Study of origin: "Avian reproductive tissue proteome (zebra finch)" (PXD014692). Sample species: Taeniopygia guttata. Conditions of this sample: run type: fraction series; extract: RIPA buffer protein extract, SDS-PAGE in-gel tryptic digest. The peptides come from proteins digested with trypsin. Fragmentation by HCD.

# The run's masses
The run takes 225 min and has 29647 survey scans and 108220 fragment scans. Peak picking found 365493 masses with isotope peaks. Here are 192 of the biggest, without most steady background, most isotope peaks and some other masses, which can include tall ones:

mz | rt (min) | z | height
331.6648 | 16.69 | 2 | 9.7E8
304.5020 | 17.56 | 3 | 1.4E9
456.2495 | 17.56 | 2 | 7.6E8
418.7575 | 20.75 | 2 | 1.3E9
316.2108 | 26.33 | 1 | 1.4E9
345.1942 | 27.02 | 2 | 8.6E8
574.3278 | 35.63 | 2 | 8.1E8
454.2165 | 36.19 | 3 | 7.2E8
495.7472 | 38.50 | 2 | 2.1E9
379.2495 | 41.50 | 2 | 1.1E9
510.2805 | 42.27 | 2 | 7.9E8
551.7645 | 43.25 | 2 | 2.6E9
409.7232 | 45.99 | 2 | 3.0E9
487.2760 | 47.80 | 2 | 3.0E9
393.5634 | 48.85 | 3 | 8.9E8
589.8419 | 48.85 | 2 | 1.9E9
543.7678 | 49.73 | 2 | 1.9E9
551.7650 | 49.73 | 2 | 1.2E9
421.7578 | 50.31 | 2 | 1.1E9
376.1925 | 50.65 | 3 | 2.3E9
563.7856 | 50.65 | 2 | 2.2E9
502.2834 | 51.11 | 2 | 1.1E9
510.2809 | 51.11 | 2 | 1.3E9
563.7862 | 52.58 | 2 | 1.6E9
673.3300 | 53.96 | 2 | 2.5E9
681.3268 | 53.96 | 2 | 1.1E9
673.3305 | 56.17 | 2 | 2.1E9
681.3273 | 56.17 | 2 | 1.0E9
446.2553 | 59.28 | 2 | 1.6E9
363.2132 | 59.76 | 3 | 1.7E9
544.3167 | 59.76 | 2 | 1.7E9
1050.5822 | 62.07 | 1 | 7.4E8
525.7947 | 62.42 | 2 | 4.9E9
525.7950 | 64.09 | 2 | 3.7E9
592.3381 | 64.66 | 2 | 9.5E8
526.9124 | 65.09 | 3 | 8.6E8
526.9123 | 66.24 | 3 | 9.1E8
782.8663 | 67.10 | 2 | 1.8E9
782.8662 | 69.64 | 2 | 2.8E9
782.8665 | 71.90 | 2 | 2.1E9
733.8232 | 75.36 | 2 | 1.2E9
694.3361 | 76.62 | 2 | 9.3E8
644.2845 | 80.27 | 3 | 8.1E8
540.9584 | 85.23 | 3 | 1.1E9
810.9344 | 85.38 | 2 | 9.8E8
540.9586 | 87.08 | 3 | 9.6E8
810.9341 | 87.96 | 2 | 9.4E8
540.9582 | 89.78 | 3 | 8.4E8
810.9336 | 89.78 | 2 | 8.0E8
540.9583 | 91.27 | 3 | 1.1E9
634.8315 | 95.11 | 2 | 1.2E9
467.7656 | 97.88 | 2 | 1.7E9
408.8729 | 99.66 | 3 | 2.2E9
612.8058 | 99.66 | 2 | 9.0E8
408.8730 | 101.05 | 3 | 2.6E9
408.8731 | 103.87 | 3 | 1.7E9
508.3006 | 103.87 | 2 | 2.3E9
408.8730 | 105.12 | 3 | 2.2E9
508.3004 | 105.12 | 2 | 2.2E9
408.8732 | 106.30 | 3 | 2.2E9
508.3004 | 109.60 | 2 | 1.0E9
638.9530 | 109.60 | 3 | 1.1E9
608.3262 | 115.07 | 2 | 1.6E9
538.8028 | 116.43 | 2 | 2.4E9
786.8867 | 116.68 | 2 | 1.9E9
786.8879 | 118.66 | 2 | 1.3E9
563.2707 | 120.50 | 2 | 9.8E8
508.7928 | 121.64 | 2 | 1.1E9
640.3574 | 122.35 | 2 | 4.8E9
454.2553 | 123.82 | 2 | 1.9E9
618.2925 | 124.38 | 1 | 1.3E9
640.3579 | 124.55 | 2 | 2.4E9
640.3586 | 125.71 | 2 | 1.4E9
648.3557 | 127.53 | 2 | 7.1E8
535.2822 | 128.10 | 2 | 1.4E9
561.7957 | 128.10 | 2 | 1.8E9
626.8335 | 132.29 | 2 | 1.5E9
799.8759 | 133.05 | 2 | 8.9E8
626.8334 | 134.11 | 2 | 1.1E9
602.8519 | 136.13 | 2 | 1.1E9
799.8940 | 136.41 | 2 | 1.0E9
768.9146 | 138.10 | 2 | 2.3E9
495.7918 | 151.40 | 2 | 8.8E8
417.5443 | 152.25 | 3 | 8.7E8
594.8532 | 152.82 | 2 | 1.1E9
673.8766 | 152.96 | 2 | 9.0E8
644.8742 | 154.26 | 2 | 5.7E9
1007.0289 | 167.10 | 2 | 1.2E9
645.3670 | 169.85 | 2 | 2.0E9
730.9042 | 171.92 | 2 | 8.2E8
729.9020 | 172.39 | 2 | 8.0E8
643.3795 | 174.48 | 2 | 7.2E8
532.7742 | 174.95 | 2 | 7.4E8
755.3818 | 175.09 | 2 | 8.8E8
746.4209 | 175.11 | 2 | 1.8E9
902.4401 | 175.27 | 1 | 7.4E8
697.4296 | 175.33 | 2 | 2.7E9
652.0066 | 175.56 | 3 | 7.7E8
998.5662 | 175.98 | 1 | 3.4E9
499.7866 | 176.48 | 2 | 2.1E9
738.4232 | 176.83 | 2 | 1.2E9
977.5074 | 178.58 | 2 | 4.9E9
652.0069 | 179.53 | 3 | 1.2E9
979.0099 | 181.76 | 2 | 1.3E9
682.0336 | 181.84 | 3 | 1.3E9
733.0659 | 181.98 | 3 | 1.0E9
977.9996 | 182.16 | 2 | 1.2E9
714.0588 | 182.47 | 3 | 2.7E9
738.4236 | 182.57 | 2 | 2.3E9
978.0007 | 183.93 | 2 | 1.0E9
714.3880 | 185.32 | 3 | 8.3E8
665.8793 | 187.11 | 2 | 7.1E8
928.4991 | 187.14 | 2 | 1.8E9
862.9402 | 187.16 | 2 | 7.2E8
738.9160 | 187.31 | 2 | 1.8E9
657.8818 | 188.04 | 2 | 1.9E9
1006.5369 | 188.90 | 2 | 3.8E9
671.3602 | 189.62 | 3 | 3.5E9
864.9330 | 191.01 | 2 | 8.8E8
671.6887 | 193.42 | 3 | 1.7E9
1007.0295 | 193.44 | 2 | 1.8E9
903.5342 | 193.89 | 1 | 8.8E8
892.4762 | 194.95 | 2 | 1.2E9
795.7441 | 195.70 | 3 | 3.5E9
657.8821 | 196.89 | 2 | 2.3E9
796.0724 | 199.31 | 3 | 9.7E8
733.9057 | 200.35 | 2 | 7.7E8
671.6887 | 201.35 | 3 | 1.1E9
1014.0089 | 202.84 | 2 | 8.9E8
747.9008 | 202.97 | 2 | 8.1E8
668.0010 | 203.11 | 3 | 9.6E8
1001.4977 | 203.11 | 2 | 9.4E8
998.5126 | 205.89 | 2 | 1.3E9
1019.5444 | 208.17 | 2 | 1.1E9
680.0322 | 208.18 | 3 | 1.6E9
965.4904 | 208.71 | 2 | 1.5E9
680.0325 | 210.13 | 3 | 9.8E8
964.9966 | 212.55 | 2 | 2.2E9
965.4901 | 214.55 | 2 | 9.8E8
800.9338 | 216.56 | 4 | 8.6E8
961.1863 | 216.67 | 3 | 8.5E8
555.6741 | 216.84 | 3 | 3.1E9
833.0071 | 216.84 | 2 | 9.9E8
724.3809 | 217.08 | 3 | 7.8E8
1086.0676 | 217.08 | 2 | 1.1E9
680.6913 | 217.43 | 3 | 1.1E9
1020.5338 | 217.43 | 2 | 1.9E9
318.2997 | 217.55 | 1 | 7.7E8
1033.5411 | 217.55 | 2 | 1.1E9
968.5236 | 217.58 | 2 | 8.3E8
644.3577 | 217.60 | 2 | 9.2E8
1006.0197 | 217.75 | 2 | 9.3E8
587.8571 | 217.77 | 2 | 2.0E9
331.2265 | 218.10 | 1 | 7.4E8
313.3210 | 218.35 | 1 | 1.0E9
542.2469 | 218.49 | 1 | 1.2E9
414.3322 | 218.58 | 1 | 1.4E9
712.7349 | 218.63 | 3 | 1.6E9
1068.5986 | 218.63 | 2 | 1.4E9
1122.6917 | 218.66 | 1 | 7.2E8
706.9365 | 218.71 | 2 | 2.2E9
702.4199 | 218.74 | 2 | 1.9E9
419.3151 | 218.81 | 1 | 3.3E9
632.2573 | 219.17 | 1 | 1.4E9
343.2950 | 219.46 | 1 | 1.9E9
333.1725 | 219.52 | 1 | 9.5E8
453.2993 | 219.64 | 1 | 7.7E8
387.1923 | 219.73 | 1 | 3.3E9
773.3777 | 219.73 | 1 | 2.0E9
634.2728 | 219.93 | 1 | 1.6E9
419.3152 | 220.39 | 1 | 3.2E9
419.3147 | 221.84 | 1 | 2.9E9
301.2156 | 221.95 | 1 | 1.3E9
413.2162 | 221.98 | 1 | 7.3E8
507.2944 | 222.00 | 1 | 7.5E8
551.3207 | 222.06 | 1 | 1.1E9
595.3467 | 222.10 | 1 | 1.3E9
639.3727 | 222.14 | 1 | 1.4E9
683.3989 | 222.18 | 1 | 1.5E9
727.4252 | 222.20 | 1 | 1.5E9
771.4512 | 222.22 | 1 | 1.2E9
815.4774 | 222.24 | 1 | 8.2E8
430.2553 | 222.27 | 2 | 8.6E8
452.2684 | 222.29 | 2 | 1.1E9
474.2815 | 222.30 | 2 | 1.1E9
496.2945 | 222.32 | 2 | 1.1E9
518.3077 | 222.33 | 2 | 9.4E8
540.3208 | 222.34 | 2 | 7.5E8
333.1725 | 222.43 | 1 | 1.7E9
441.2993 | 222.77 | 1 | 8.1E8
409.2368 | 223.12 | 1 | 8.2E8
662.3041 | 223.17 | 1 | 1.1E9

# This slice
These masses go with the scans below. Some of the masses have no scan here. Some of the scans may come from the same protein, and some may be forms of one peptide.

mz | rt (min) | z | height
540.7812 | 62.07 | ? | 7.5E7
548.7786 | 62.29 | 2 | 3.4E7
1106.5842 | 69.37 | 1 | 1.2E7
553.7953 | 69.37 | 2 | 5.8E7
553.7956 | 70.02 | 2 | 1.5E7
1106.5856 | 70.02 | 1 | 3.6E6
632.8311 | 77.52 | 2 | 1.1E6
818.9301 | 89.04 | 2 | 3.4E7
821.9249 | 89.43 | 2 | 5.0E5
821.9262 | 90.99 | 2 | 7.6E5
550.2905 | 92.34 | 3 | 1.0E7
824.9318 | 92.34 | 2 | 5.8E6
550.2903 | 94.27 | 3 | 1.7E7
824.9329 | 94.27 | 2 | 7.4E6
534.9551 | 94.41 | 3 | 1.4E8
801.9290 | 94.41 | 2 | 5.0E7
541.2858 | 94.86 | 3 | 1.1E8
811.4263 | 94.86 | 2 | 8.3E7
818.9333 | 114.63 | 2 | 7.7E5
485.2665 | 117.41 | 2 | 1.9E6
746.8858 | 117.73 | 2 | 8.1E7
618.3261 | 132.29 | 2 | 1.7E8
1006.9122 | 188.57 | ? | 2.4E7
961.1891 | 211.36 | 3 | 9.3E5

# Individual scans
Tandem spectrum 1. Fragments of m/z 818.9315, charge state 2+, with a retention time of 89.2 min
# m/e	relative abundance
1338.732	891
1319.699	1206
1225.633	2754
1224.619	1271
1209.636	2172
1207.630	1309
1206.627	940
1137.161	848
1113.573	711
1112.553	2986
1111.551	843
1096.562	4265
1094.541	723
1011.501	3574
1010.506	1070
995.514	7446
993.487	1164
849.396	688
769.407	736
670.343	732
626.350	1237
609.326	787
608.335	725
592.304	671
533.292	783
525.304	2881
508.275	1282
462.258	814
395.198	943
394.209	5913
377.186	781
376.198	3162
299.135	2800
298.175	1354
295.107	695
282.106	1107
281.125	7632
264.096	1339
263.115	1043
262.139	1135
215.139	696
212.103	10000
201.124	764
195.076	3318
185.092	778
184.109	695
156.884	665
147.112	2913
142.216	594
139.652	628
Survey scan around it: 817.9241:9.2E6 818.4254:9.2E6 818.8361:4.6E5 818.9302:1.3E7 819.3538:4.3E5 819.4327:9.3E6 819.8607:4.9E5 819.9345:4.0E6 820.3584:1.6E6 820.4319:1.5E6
Top candidate: NPSLLTP[Oxidation]EVHASLDK (0.70)
Protein: Hemoglobin alpha, subunit A (HBAA, B5G3P7) (or a close relative), if the peptide is right
Peak annotations: 147.112: y1, 262.139: y2, 462.258: y4, 533.292: y5, 670.343: y6, 769.407: y7, 1011.501: y9, 1112.553: y10, 1225.633: y11, 1338.732: y12, 212.103: b2, 299.135: b3, 525.304: b5, 626.350: b6, 993.487: y9-H2O, 1094.541: y10-H2O, 1207.630: y11-H2O, 195.076: b2-NH3, 281.125: b3-H2O, 282.106: b3-NH3, 394.209: b4-H2O, 395.198: b4-NH3, 508.275: b5-NH3, 608.335: b6-H2O, 609.326: b6-NH3, 184.109: a2, 185.092: internal-PS, 201.124: internal-SL, 215.139: internal-LT, 298.175: internal-PSL

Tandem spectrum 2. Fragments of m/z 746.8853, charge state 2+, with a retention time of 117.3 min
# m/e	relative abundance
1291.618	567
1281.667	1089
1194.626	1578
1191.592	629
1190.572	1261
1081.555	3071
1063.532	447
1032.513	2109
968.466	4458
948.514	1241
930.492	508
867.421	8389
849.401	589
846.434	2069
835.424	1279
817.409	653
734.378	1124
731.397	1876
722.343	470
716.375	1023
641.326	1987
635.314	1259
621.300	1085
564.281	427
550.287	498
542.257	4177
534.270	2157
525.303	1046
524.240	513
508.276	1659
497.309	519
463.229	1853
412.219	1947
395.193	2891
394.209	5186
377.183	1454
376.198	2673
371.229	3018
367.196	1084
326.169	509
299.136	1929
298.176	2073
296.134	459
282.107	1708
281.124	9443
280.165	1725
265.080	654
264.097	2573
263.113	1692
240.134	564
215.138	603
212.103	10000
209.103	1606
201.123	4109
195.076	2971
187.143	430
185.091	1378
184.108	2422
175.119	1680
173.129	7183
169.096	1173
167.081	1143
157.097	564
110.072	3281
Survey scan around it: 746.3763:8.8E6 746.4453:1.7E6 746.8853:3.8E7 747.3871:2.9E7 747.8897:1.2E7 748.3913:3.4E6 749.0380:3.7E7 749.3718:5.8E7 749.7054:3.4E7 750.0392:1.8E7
Top candidate: NPSLLTPEVHASLD (0.99)
Protein: Hemoglobin alpha, subunit A (HBAA, B5G3P7) (or a close relative)
Peak annotations: 542.257: y5, 641.326: y6, 867.421: y8, 968.466: y9, 1081.555: y10, 1194.626: y11, 1281.667: y12, 212.103: b2, 299.136: b3, 412.219: b4, 525.303: b5, 195.076: b2-NH3, 281.124: b3-H2O, 282.107: b3-NH3, 394.209: b4-H2O, 395.193: b4-NH3, 508.276: b5-NH3, 835.424: b8-NH3, 184.108: a2, 497.309: a5, 157.097: internal-PS-CO, 167.081: internal-PS-H2O, 173.129: internal-SL-CO, 185.091: internal-PS, 187.143: internal-LT-CO, 201.123: internal-SL, 209.103: internal-HA, 215.138: internal-LT, 280.165: internal-PSL-H2O, 296.134: internal-HAS, 298.176: internal-PSL, 326.169: internal-PEV, 463.229: internal-PEVH, 534.270: internal-PEVHA, 621.300: internal-PEVHAS, 110.072: imm(H)

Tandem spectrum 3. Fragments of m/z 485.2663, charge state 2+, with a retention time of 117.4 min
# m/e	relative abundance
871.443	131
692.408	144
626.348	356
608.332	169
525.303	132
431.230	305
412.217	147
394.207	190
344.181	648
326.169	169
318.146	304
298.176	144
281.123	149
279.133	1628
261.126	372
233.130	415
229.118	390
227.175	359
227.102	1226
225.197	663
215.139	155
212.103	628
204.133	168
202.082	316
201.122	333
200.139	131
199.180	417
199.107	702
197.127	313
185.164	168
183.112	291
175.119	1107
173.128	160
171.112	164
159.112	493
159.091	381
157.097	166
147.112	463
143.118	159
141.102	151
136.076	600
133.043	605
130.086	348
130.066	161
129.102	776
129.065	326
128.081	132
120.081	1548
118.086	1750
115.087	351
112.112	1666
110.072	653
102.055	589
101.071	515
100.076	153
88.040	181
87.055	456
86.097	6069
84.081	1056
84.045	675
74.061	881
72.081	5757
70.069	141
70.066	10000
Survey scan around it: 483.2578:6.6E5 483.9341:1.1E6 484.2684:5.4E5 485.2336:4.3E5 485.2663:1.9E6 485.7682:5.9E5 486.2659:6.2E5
Compared with scan 2, this peptide measures about 523.24 Da lighter. Recurring here: that scan's b2, b4 and b5. Shifted by that mass: that scan's y6 to 118.086 (y1 here), y8 to 344.181 (y3 here).
Top candidate: NPSLLTPEV (0.55)
Protein: Hemoglobin alpha, subunit A (HBAA, B5G3P7) (or a close relative), if the peptide is right
Peak annotations: 118.086: y1, 344.181: y3, 212.103: b2, 412.217: b4, 525.303: b5, 626.348: b6, 100.076: y1-H2O, 229.118: y2-H2O, 326.169: y3-H2O, 281.123: b3-H2O, 394.207: b4-H2O, 87.055: a1, 171.112: internal-TP-CO, 173.128: internal-SL-CO, 183.112: internal-SL-H2O, 197.127: internal-LT-H2O, 199.107: internal-TP, 199.180: internal-LL-CO, 201.122: internal-SL, 215.139: internal-LT, 227.102: internal-PE, 227.175: internal-LL, 298.176: internal-PSL, 70.066: imm(P), 72.081: imm(V), 74.061: imm(T), 84.045: imm(E-H2O), 86.097: imm(L/I), 102.055: imm(E)

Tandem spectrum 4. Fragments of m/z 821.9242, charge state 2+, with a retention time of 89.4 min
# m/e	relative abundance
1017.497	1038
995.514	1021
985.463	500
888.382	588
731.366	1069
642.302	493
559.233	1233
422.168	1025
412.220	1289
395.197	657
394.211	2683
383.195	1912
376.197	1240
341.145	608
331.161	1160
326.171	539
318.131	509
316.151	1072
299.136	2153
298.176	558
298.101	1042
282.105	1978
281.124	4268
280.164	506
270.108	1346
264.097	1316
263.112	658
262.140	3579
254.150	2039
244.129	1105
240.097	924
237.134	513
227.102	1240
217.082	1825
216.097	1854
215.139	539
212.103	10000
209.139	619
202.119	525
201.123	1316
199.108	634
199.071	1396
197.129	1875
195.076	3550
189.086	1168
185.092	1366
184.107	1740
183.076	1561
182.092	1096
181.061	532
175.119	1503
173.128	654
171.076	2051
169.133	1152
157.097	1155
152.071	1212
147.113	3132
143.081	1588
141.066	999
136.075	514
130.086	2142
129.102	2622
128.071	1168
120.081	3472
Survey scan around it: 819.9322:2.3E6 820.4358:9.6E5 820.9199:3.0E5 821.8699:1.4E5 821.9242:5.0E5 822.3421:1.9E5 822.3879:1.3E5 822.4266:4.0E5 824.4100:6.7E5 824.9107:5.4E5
Top candidate: NPSLLTPEVHASLDK and a sodium ion in place of a proton (+21.982 Da), position not fixed by the fragments (0.40)
Protein: Hemoglobin alpha, subunit A (HBAA, B5G3P7) (or a close relative), if the peptide is right
Peak annotations: 147.113: y1, 262.140: y2, 1017.497: y9, 212.103: b2, 299.136: b3, 412.220: b4, 129.102: y1-H2O, 130.086: y1-NH3, 244.129: y2-H2O, 195.076: b2-NH3, 281.124: b3-H2O, 282.105: b3-NH3, 394.211: b4-H2O, 395.197: b4-NH3, 184.107: a2, 157.097: internal-PS-CO, 173.128: internal-SL-CO, 185.092: internal-PS, 197.129: internal-LT-H2O, 199.108: internal-TP, 201.123: internal-SL, 209.139: internal-VH-CO, 215.139: internal-LT, 237.134: internal-VH, 280.164: internal-PSL-H2O, 298.176: internal-PSL, 316.151: internal-SLD

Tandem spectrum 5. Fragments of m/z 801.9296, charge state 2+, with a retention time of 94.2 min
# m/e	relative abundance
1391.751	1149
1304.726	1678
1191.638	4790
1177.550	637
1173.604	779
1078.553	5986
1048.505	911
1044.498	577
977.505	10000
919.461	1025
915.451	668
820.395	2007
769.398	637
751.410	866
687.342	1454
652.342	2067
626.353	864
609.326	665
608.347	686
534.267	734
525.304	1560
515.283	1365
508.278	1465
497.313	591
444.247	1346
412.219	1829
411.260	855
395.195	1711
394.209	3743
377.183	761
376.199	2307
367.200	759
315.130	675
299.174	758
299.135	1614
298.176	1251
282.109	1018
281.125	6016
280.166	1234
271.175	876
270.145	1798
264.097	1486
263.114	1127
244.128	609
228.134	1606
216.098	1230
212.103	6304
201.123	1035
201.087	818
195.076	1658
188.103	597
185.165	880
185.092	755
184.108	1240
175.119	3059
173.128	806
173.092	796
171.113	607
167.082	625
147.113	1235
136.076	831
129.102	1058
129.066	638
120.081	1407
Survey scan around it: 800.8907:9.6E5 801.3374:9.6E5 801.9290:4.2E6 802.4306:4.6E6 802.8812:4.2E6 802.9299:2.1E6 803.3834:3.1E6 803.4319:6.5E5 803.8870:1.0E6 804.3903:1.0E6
Compared with scan 2, the neutral mass is about 110.09 Da heavier. The peaks in common include scan 2's b2, b3, b4 and b5. Moved by the same mass: that scan's y5 to 652.342 (y6 here), y6 to 751.410 (y7 here), y8 to 977.505 (y9 here), y9 to 1078.553 (y10 here), y10 to 1191.638 (y11 here).
Top candidate: NPSLLTPEVHASLD[Dehydrated]K (0.75); alternatively NPSLLTPEVHAS[Dehydrated]LDK (0.10)
The doubt is over which residue is modified.
Protein: Hemoglobin alpha, subunit A (HBAA, B5G3P7) (or a close relative)
Peak annotations, taking the likeliest candidate: 147.113: y1, 244.128: y2, 444.247: y4, 515.283: y5, 652.342: y6, 751.410: y7, 977.505: y9, 1078.553: y10, 1191.638: y11, 1304.726: y12, 1391.751: y13, 212.103: b2, 299.135: b3, 412.219: b4, 525.304: b5, 626.353: b6, 129.102: y1-H2O, 367.200: y7-H2O++, 195.076: b2-NH3, 281.125: b3-H2O, 282.109: b3-NH3, 394.209: b4-H2O, 395.195: b4-NH3, 508.278: b5-NH3, 608.347: b6-H2O, 609.326: b6-NH3, 184.108: a2, 167.082: internal-PS-H2O, 173.128: internal-SL-CO, 185.092: internal-PS, 201.123: internal-SL, 280.166: internal-PSL-H2O, 298.176: internal-PSL, 411.260: internal-PSLL, 534.267: internal-PEVHA

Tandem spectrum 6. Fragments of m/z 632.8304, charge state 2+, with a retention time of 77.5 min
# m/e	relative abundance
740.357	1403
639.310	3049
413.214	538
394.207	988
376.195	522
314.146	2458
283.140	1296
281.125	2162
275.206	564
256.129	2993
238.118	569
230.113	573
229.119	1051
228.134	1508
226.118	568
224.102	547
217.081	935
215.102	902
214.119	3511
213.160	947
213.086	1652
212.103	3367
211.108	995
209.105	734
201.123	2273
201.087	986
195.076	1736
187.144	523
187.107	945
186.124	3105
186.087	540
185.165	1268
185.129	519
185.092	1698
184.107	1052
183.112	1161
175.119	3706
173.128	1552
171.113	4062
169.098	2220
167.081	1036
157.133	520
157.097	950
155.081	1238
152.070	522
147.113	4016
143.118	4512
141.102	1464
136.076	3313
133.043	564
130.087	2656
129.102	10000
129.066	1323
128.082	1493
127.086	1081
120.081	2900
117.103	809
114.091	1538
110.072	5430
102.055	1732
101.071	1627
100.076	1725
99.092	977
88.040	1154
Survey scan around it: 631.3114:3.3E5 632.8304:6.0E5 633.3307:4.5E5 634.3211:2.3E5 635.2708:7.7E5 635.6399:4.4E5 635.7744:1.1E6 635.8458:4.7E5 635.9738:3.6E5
Against scan 2, this peptide measures about 228.11 Da lighter. Shared peaks include that scan's b2. Shifted by that mass: scan 2's y5 to 314.146 (y3 here), y6 to 413.214 (y4 here), y8 to 639.310 (y6 here), y9 to 740.357 (y7 here).
Top candidate: NPSLLTPEVHAS (0.80)
Protein: Hemoglobin alpha, subunit A (HBAA, B5G3P7) (or a close relative), if the peptide is right
Peak annotations: 314.146: y3, 413.214: y4, 639.310: y6, 740.357: y7, 212.103: b2, 88.040: y1-H2O, 195.076: b2-NH3, 281.125: b3-H2O, 394.207: b4-H2O, 184.107: a2, 102.055: imm(E), 110.072: imm(H)

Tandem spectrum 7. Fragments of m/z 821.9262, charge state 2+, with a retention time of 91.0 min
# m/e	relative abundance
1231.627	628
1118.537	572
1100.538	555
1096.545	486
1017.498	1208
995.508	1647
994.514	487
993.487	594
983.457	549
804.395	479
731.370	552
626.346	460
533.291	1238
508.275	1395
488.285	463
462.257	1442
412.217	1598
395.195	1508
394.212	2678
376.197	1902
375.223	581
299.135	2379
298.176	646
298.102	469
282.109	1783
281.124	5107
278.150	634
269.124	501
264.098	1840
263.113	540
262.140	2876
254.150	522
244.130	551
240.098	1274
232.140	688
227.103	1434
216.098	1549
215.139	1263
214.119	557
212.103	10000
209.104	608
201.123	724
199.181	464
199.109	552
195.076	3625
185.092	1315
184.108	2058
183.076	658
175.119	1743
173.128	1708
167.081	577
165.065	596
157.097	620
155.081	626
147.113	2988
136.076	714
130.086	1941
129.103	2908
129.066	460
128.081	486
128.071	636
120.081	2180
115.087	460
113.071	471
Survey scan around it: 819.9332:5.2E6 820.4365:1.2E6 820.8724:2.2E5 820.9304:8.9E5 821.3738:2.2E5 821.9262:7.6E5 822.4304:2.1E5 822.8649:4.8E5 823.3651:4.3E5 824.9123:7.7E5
Relative to scan 2, the neutral mass is about 150.08 Da heavier. Shared peaks include scan 2's b2, b3 and b4. Shifted by that mass: that scan's y8 to 1017.498 (y9 here), y9 to 1118.537 (y10 here), y10 to 1231.627 (y11 here).
Top candidate: NPSLLTPEVHASLDK with a sodium ion in place of a proton (+21.982 Da) (unlocalised) (0.90)
Protein: Hemoglobin alpha, subunit A (HBAA, B5G3P7) (or a close relative)
Peak annotations: 147.113: y1, 262.140: y2, 375.223: y3, 462.257: y4, 533.291: y5, 1017.498: y9, 1118.537: y10, 1231.627: y11, 212.103: b2, 299.135: b3, 412.217: b4, 626.346: b6, 129.103: y1-H2O, 130.086: y1-NH3, 244.130: y2-H2O, 1100.538: y10-H2O, 195.076: b2-NH3, 281.124: b3-H2O, 282.109: b3-NH3, 394.212: b4-H2O, 395.195: b4-NH3, 508.275: b5-NH3, 184.108: a2, 157.097: internal-PS-CO, 167.081: internal-PS-H2O, 173.128: internal-SL-CO, 185.092: internal-PS, 199.109: internal-TP, 201.123: internal-SL, 209.104: internal-HA, 215.139: internal-LT, 298.176: internal-PSL

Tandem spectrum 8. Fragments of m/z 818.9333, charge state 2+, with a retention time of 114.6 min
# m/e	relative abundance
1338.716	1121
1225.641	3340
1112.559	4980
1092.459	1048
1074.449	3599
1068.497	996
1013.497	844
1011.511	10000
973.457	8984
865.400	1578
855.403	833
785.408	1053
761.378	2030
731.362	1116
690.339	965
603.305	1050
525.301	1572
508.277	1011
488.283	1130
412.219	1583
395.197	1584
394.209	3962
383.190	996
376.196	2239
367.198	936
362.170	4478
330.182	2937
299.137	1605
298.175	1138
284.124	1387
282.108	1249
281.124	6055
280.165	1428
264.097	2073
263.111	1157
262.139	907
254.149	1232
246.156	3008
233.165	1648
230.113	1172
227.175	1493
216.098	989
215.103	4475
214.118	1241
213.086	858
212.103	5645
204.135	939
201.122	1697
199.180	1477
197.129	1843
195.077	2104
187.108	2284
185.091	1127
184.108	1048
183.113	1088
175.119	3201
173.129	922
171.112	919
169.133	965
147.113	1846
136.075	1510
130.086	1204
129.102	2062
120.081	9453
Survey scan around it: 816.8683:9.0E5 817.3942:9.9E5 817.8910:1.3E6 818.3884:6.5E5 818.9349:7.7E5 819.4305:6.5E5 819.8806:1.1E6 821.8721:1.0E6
Compared with scan 7, this peptide measures about 5.99 Da lighter. Recurring here: scan 7's b2, b3, b4, y1 and y2. Shifted by that mass: that scan's y9 to 1011.511, y10 to 1112.559, y11 to 1225.641.
Top candidate: NPSLLTPEVH[Oxidation]ASLDK (0.65); alternatively NPSLLTP[Oxidation]EVHASLDK (0.05)
The doubt is over which residue is modified.
Protein: Hemoglobin alpha, subunit A (HBAA, B5G3P7) (or a close relative), if the peptide is right
Peak annotations, taking the likeliest candidate: 147.113: y1, 262.139: y2, 785.408: y7, 1011.511: y9, 1112.559: y10, 1225.641: y11, 1338.716: y12, 212.103: b2, 299.137: b3, 412.219: b4, 525.301: b5, 129.102: y1-H2O, 130.086: y1-NH3, 195.077: b2-NH3, 281.124: b3-H2O, 282.108: b3-NH3, 394.209: b4-H2O, 395.197: b4-NH3, 508.277: b5-NH3, 184.108: a2, 280.165: internal-PSL-H2O, 298.175: internal-PSL

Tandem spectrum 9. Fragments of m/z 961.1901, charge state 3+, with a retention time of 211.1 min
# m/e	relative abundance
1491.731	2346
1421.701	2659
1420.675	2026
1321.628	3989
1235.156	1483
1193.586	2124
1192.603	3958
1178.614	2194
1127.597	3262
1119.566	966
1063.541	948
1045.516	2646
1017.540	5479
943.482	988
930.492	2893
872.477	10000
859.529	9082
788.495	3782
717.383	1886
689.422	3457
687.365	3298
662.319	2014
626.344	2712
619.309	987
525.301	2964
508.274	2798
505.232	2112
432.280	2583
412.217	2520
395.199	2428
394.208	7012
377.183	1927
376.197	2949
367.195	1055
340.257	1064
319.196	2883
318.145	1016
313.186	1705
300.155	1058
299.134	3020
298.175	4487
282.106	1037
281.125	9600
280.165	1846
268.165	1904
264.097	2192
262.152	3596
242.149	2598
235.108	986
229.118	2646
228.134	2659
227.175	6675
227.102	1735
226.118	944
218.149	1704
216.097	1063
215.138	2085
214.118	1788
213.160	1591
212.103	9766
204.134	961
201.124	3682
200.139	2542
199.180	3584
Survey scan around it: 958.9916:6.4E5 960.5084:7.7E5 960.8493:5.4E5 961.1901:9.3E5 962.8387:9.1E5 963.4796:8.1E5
Relative to scan 2, the neutral mass is about 1388.79 Da heavier. Shared peaks include scan 2's b2, b3, b4 and b5.
Top candidate: NPSLLTPEVHASLDKFLC[Carbamidomethyl]AVGTVLTAK (0.90)
Protein: Hemoglobin alpha, subunit A (HBAA, B5G3P7) (or a close relative)
Peak annotations: 218.149: y2, 319.196: y3, 432.280: y4, 689.422: y7, 788.495: y8, 859.529: y9, 212.103: b2, 299.134: b3, 412.217: b4, 525.301: b5, 626.344: b6, 200.139: y2-H2O, 201.124: y2-NH3, 281.125: b3-H2O, 282.106: b3-NH3, 394.208: b4-H2O, 508.274: b5-NH3, 228.134: internal-AVG, 280.165: internal-PSL-H2O, 298.175: internal-PSL

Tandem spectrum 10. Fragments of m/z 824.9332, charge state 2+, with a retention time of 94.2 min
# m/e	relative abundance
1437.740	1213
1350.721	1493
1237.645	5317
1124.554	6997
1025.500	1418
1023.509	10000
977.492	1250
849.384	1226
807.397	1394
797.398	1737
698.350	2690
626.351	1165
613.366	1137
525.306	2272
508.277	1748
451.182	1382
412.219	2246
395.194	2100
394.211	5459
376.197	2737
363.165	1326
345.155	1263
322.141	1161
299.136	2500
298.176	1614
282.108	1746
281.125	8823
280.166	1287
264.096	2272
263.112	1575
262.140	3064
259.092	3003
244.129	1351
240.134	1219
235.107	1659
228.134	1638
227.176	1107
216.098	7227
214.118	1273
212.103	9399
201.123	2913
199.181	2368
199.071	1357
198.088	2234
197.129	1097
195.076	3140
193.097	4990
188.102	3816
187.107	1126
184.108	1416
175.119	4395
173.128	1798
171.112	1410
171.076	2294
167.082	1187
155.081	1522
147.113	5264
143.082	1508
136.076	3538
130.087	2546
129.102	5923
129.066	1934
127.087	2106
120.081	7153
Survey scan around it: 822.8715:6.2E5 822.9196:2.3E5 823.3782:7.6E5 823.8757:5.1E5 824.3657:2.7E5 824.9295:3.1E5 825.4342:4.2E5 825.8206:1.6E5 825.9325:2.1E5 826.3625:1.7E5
Relative to scan 7, the neutral mass is about 6.01 Da heavier. The peaks in common include scan 7's b2, b3, b4, b6, y1 and y2. Moved by the same mass: that scan's y9 to 1023.509, y10 to 1124.554, y11 to 1237.645.
Top candidate: NPSLLTPEVHAS[Formyl]LDK (0.85)
Protein: Hemoglobin alpha, subunit A (HBAA, B5G3P7) (or a close relative)
Peak annotations: 147.113: y1, 262.140: y2, 698.350: y6, 1023.509: y9, 1124.554: y10, 1237.645: y11, 1350.721: y12, 212.103: b2, 299.136: b3, 412.219: b4, 525.306: b5, 626.351: b6, 129.102: y1-H2O, 130.087: y1-NH3, 244.129: y2-H2O, 195.076: b2-NH3, 281.125: b3-H2O, 282.108: b3-NH3, 394.211: b4-H2O, 395.194: b4-NH3, 508.277: b5-NH3, 184.108: a2, 173.128: internal-SL-CO, 199.181: internal-LL-CO, 201.123: internal-SL, 227.176: internal-LL, 280.166: internal-PSL-H2O, 298.176: internal-PSL

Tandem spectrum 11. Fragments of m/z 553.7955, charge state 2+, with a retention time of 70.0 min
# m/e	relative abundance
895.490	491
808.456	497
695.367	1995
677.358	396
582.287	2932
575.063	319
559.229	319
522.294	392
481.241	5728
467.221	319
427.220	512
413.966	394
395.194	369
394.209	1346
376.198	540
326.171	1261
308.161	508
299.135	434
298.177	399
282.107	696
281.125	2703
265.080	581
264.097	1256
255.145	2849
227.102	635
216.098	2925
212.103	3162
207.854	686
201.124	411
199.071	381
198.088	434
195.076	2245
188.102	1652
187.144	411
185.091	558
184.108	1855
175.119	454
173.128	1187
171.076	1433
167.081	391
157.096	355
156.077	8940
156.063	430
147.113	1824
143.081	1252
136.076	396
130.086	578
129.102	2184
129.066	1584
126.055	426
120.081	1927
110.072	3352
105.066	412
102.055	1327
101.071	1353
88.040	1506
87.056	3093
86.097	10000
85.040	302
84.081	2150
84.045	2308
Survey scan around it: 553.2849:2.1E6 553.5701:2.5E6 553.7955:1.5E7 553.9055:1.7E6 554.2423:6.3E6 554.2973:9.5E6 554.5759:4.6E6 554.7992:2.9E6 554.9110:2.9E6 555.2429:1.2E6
Relative to scan 2, this peptide measures about 386.18 Da lighter. The peaks in common include scan 2's b2 and b3. Shifted by that mass: scan 2's y5 to 156.077 (y1 here), y6 to 255.145 (y2 here), y8 to 481.241 (y4 here), y9 to 582.287 (y5 here), y10 to 695.367 (y6 here).
Top candidate: NPSLLTPEVH (0.99)
Protein: Hemoglobin alpha, subunit A (HBAA, B5G3P7) (or a close relative)
Peak annotations: 156.077: y1, 255.145: y2, 481.241: y4, 582.287: y5, 695.367: y6, 808.456: y7, 895.490: y8, 212.103: b2, 299.135: b3, 677.358: y6-H2O, 195.076: b2-NH3, 281.125: b3-H2O, 282.107: b3-NH3, 394.209: b4-H2O, 395.194: b4-NH3, 87.056: a1, 184.108: a2, 157.096: internal-PS-CO, 167.081: internal-PS-H2O, 173.128: internal-SL-CO, 185.091: internal-PS, 201.124: internal-SL, 227.102: internal-PE, 298.177: internal-PSL, 308.161: internal-PEV-H2O, 326.171: internal-PEV, 427.220: internal-TPEV, 84.045: imm(E-H2O), 86.097: imm(L/I), 102.055: imm(E), 110.072: imm(H)

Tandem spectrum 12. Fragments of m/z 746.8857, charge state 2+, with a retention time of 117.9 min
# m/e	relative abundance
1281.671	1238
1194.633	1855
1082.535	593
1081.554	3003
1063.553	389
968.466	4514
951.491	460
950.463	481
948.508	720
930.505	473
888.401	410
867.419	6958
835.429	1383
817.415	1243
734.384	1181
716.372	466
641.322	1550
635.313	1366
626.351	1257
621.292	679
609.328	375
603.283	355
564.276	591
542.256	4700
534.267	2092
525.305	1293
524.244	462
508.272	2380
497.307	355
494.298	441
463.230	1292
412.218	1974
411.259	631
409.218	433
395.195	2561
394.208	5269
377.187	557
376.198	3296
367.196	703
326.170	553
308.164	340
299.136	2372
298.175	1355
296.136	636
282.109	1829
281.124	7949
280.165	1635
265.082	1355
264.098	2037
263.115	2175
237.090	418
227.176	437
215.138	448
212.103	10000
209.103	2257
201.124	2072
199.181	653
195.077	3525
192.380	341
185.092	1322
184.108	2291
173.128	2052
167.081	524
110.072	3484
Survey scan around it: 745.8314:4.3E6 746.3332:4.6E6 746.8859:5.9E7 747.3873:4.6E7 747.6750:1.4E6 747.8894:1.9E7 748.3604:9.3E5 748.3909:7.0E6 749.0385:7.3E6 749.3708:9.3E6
Same precursor as scan 2. Recurring here: that scan's b5, y5, y6, y8, y9, y10, y11 and y12.
Top candidate: NPSLLTPEVHASLD (0.99)
Protein: Hemoglobin alpha, subunit A (HBAA, B5G3P7) (or a close relative)
Peak annotations: 542.256: y5, 641.322: y6, 867.419: y8, 968.466: y9, 1081.554: y10, 1194.633: y11, 1281.671: y12, 212.103: b2, 299.136: b3, 412.218: b4, 525.305: b5, 626.351: b6, 524.244: y5-H2O, 950.463: y9-H2O, 1063.553: y10-H2O, 195.077: b2-NH3, 281.124: b3-H2O, 282.109: b3-NH3, 394.208: b4-H2O, 395.195: b4-NH3, 508.272: b5-NH3, 609.328: b6-NH3, 835.429: b8-NH3, 184.108: a2, 497.307: a5, 167.081: internal-PS-H2O, 173.128: internal-SL-CO, 185.092: internal-PS, 199.181: internal-LL-CO, 201.124: internal-SL, 209.103: internal-HA, 215.138: internal-LT, 227.176: internal-LL, 280.165: internal-PSL-H2O, 296.136: internal-HAS, 298.175: internal-PSL, 326.170: internal-PEV, 409.218: internal-HASL, 411.259: internal-PSLL, 463.230: internal-PEVH, 534.267: internal-PEVHA, 110.072: imm(H)

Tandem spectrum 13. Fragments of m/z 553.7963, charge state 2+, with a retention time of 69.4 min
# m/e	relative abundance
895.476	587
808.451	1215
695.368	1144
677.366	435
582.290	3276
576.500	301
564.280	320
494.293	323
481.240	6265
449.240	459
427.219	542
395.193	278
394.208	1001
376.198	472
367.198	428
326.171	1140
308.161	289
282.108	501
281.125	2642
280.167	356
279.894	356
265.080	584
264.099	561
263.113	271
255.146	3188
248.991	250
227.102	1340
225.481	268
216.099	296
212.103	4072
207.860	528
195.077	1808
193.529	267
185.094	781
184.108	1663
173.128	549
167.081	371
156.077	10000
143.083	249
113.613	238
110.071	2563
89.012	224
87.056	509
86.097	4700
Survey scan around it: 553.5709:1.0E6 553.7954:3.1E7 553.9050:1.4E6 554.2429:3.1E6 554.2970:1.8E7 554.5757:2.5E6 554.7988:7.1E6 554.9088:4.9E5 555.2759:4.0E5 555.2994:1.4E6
Same precursor as scan 11. The peaks in common include scan 11's b2, y1, y2, y4, y5, y6, y7 and y8.
Top candidate: NPSLLTPEVH (0.99)
Protein: Hemoglobin alpha, subunit A (HBAA, B5G3P7) (or a close relative)
Peak annotations: 156.077: y1, 255.146: y2, 481.240: y4, 582.290: y5, 695.368: y6, 808.451: y7, 895.476: y8, 212.103: b2, 564.280: y5-H2O, 677.366: y6-H2O, 195.077: b2-NH3, 281.125: b3-H2O, 282.108: b3-NH3, 394.208: b4-H2O, 395.193: b4-NH3, 87.056: a1, 184.108: a2, 167.081: internal-PS-H2O, 185.094: internal-PS, 227.102: internal-PE, 308.161: internal-PEV-H2O, 326.171: internal-PEV, 427.219: internal-TPEV, 86.097: imm(L/I), 110.071: imm(H)

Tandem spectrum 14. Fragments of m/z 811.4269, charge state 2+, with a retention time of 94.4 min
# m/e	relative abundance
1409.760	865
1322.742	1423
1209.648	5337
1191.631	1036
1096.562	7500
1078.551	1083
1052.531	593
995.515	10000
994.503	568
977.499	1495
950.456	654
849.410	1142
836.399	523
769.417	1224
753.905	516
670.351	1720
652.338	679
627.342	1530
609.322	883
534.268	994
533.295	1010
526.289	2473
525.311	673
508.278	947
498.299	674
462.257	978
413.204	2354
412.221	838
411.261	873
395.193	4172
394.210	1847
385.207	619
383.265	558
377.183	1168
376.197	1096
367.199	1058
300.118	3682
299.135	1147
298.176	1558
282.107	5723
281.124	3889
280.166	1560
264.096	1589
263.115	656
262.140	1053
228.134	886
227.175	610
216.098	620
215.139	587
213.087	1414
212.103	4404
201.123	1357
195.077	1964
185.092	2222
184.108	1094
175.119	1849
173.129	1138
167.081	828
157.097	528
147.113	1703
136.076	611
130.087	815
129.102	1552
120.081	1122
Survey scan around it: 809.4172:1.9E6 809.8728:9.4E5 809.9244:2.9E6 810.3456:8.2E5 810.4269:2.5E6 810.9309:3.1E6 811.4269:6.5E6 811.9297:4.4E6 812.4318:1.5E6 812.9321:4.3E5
Against scan 7, this peptide measures about 21.00 Da lighter. Recurring here: scan 7's y1, y2, y4 and y5.
Top candidate: N[Deamidated]PSLLTPEVHASLDK (0.95)
Protein: Hemoglobin alpha, subunit A (HBAA, B5G3P7) (or a close relative)
Peak annotations: 147.113: y1, 262.140: y2, 462.257: y4, 533.295: y5, 670.351: y6, 769.417: y7, 385.207: y7++, 995.515: y9, 1096.562: y10, 1209.648: y11, 1322.742: y12, 1409.760: y13, 753.905: y14++, 213.087: b2, 300.118: b3, 413.204: b4, 526.289: b5, 627.342: b6, 129.102: y1-H2O, 130.087: y1-NH3, 652.338: y6-H2O, 977.499: y9-H2O, 1078.551: y10-H2O, 1191.631: y11-H2O, 195.077: b2-H2O, 282.107: b3-H2O, 395.193: b4-H2O, 508.278: b5-H2O, 609.322: b6-H2O, 836.399: b8-NH3, 185.092: a2, 173.129: internal-SL-CO, 201.123: internal-SL, 215.139: internal-LT, 227.175: internal-LL, 280.166: internal-PSL-H2O, 298.176: internal-PSL, 411.261: internal-PSLL, 534.268: internal-PEVHA

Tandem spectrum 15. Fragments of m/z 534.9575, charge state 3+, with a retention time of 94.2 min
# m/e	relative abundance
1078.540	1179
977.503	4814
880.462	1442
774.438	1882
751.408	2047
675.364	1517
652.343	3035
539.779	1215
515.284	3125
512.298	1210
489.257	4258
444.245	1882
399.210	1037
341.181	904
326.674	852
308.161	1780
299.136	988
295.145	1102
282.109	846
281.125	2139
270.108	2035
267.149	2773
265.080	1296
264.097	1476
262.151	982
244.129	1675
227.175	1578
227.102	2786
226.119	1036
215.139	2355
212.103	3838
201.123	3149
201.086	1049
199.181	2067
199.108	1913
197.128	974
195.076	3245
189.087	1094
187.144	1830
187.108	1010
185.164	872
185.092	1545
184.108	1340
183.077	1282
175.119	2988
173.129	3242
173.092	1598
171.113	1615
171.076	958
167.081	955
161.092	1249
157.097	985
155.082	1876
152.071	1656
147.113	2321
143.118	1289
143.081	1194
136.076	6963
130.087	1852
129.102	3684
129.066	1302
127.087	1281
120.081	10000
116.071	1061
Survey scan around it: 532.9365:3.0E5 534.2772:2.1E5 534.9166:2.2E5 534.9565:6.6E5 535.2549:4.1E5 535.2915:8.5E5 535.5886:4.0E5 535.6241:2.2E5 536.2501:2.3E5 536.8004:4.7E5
Relative to scan 7, this peptide measures about 39.99 Da lighter. Recurring here: scan 7's b2, b3 and y1. Shifted by that mass: scan 7's y9 to 977.503.
Top candidate: NPSLLTPEVHASLD[Dehydrated]K (0.90)
Protein: Hemoglobin alpha, subunit A (HBAA, B5G3P7) (or a close relative)
Peak annotations: 147.113: y1, 244.129: y2, 444.245: y4, 515.284: y5, 652.343: y6, 326.674: y6++, 751.408: y7, 977.503: y9, 489.257: y9++, 539.779: y10++, 212.103: b2, 299.136: b3, 129.102: y1-H2O, 130.087: y1-NH3, 226.119: y2-H2O, 227.102: y2-NH3, 195.076: b2-NH3, 281.125: b3-H2O, 282.109: b3-NH3, 184.108: a2

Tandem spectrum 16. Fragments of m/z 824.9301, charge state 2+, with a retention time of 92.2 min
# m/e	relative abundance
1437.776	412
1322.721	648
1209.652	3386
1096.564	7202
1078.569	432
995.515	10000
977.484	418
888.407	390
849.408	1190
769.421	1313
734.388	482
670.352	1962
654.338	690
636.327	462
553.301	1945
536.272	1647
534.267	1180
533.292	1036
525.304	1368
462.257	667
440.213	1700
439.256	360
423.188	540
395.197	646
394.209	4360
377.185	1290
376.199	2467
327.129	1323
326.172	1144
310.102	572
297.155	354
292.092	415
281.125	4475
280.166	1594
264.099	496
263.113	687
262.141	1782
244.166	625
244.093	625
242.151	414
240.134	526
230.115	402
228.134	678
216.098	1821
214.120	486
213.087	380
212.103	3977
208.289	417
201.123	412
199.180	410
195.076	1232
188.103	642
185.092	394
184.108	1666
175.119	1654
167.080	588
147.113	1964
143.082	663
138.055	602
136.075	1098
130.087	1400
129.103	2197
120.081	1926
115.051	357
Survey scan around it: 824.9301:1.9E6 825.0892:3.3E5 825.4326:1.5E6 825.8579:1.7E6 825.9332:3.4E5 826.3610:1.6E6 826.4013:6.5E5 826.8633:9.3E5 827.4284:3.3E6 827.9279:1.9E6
The same precursor as scan 10, but 2 min earlier. A modification may sit on another residue here, which would move the fragments between the two sites. The peaks in common include scan 10's b2, y1 and y2.
Top candidate: NPS[Formyl]LLTPEVHASLDK (0.90)
Protein: Hemoglobin alpha, subunit A (HBAA, B5G3P7) (or a close relative)
Peak annotations: 147.113: y1, 262.141: y2, 462.257: y4, 533.292: y5, 670.352: y6, 769.421: y7, 995.515: y9, 1096.564: y10, 1209.652: y11, 1322.721: y12, 212.103: b2, 327.129: b3, 440.213: b4, 553.301: b5, 654.338: b6, 129.103: y1-H2O, 130.087: y1-NH3, 195.076: b2-NH3, 310.102: b3-NH3, 423.188: b4-NH3, 536.272: b5-NH3, 184.108: a2, 525.304: a5, 185.092: internal-PS[Formyl]-CO, 201.123: internal-SL, 213.087: internal-PS[Formyl], 326.172: internal-PS[Formyl]L, 439.256: internal-PS[Formyl]LL, 534.267: internal-PEVHA

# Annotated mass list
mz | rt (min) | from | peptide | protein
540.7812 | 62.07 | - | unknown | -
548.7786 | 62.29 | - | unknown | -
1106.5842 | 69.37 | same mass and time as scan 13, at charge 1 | NPSLLTPEVH | HBAA (or a close relative)
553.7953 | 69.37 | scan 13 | NPSLLTPEVH | HBAA (or a close relative)
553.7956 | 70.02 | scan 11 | NPSLLTPEVH | HBAA (or a close relative)
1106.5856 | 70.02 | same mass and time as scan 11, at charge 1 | NPSLLTPEVH | HBAA (or a close relative)
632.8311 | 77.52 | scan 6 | NPSLLTPEVHAS (uncertain) | HBAA (or a close relative), if the peptide is right
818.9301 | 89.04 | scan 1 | NPSLLTP[Oxidation]EVHASLDK (uncertain) | HBAA (or a close relative), if the peptide is right
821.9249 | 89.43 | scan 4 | NPSLLTPEVHASLDK with a sodium ion in place of a proton (+21.982 Da) (unlocalised) (only a guess) | HBAA (or a close relative), if the peptide is right
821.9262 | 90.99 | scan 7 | NPSLLTPEVHASLDK with a sodium ion in place of a proton (+21.982 Da) (unlocalised) | HBAA (or a close relative)
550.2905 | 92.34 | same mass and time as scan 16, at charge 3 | NPS[Formyl]LLTPEVHASLDK | HBAA (or a close relative)
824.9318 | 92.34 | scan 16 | NPS[Formyl]LLTPEVHASLDK | HBAA (or a close relative)
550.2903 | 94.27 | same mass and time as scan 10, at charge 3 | NPSLLTPEVHAS[Formyl]LDK | HBAA (or a close relative)
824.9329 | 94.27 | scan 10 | NPSLLTPEVHAS[Formyl]LDK | HBAA (or a close relative)
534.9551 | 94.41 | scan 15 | NPSLLTPEVHASLD[Dehydrated]K | HBAA (or a close relative)
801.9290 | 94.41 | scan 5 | NPSLLTPEVHASLD[Dehydrated]K (site uncertain) | HBAA (or a close relative)
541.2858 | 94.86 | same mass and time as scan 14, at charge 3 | N[Deamidated]PSLLTPEVHASLDK | HBAA (or a close relative)
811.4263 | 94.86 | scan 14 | N[Deamidated]PSLLTPEVHASLDK | HBAA (or a close relative)
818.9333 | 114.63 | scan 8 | NPSLLTPEVH[Oxidation]ASLDK (uncertain) | HBAA (or a close relative), if the peptide is right
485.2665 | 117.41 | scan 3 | NPSLLTPEV (uncertain) | HBAA (or a close relative), if the peptide is right
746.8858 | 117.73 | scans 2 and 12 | NPSLLTPEVHASLD | HBAA (or a close relative)
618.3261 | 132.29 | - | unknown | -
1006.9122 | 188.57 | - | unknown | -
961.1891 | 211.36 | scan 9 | NPSLLTPEVHASLDKFLC[Carbamidomethyl]AVGTVLTAK | HBAA (or a close relative)

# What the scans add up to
- Scans 2, 5, 7, 9, 10, 11, 12, 13, 14, 15 and 16: 4 peptides of Hemoglobin alpha, subunit A (HBAA, B5G3P7). These scans cover residues 114-140 of its 142 residues. Scans 1, 3, 4, 6 and 8 may belong here too.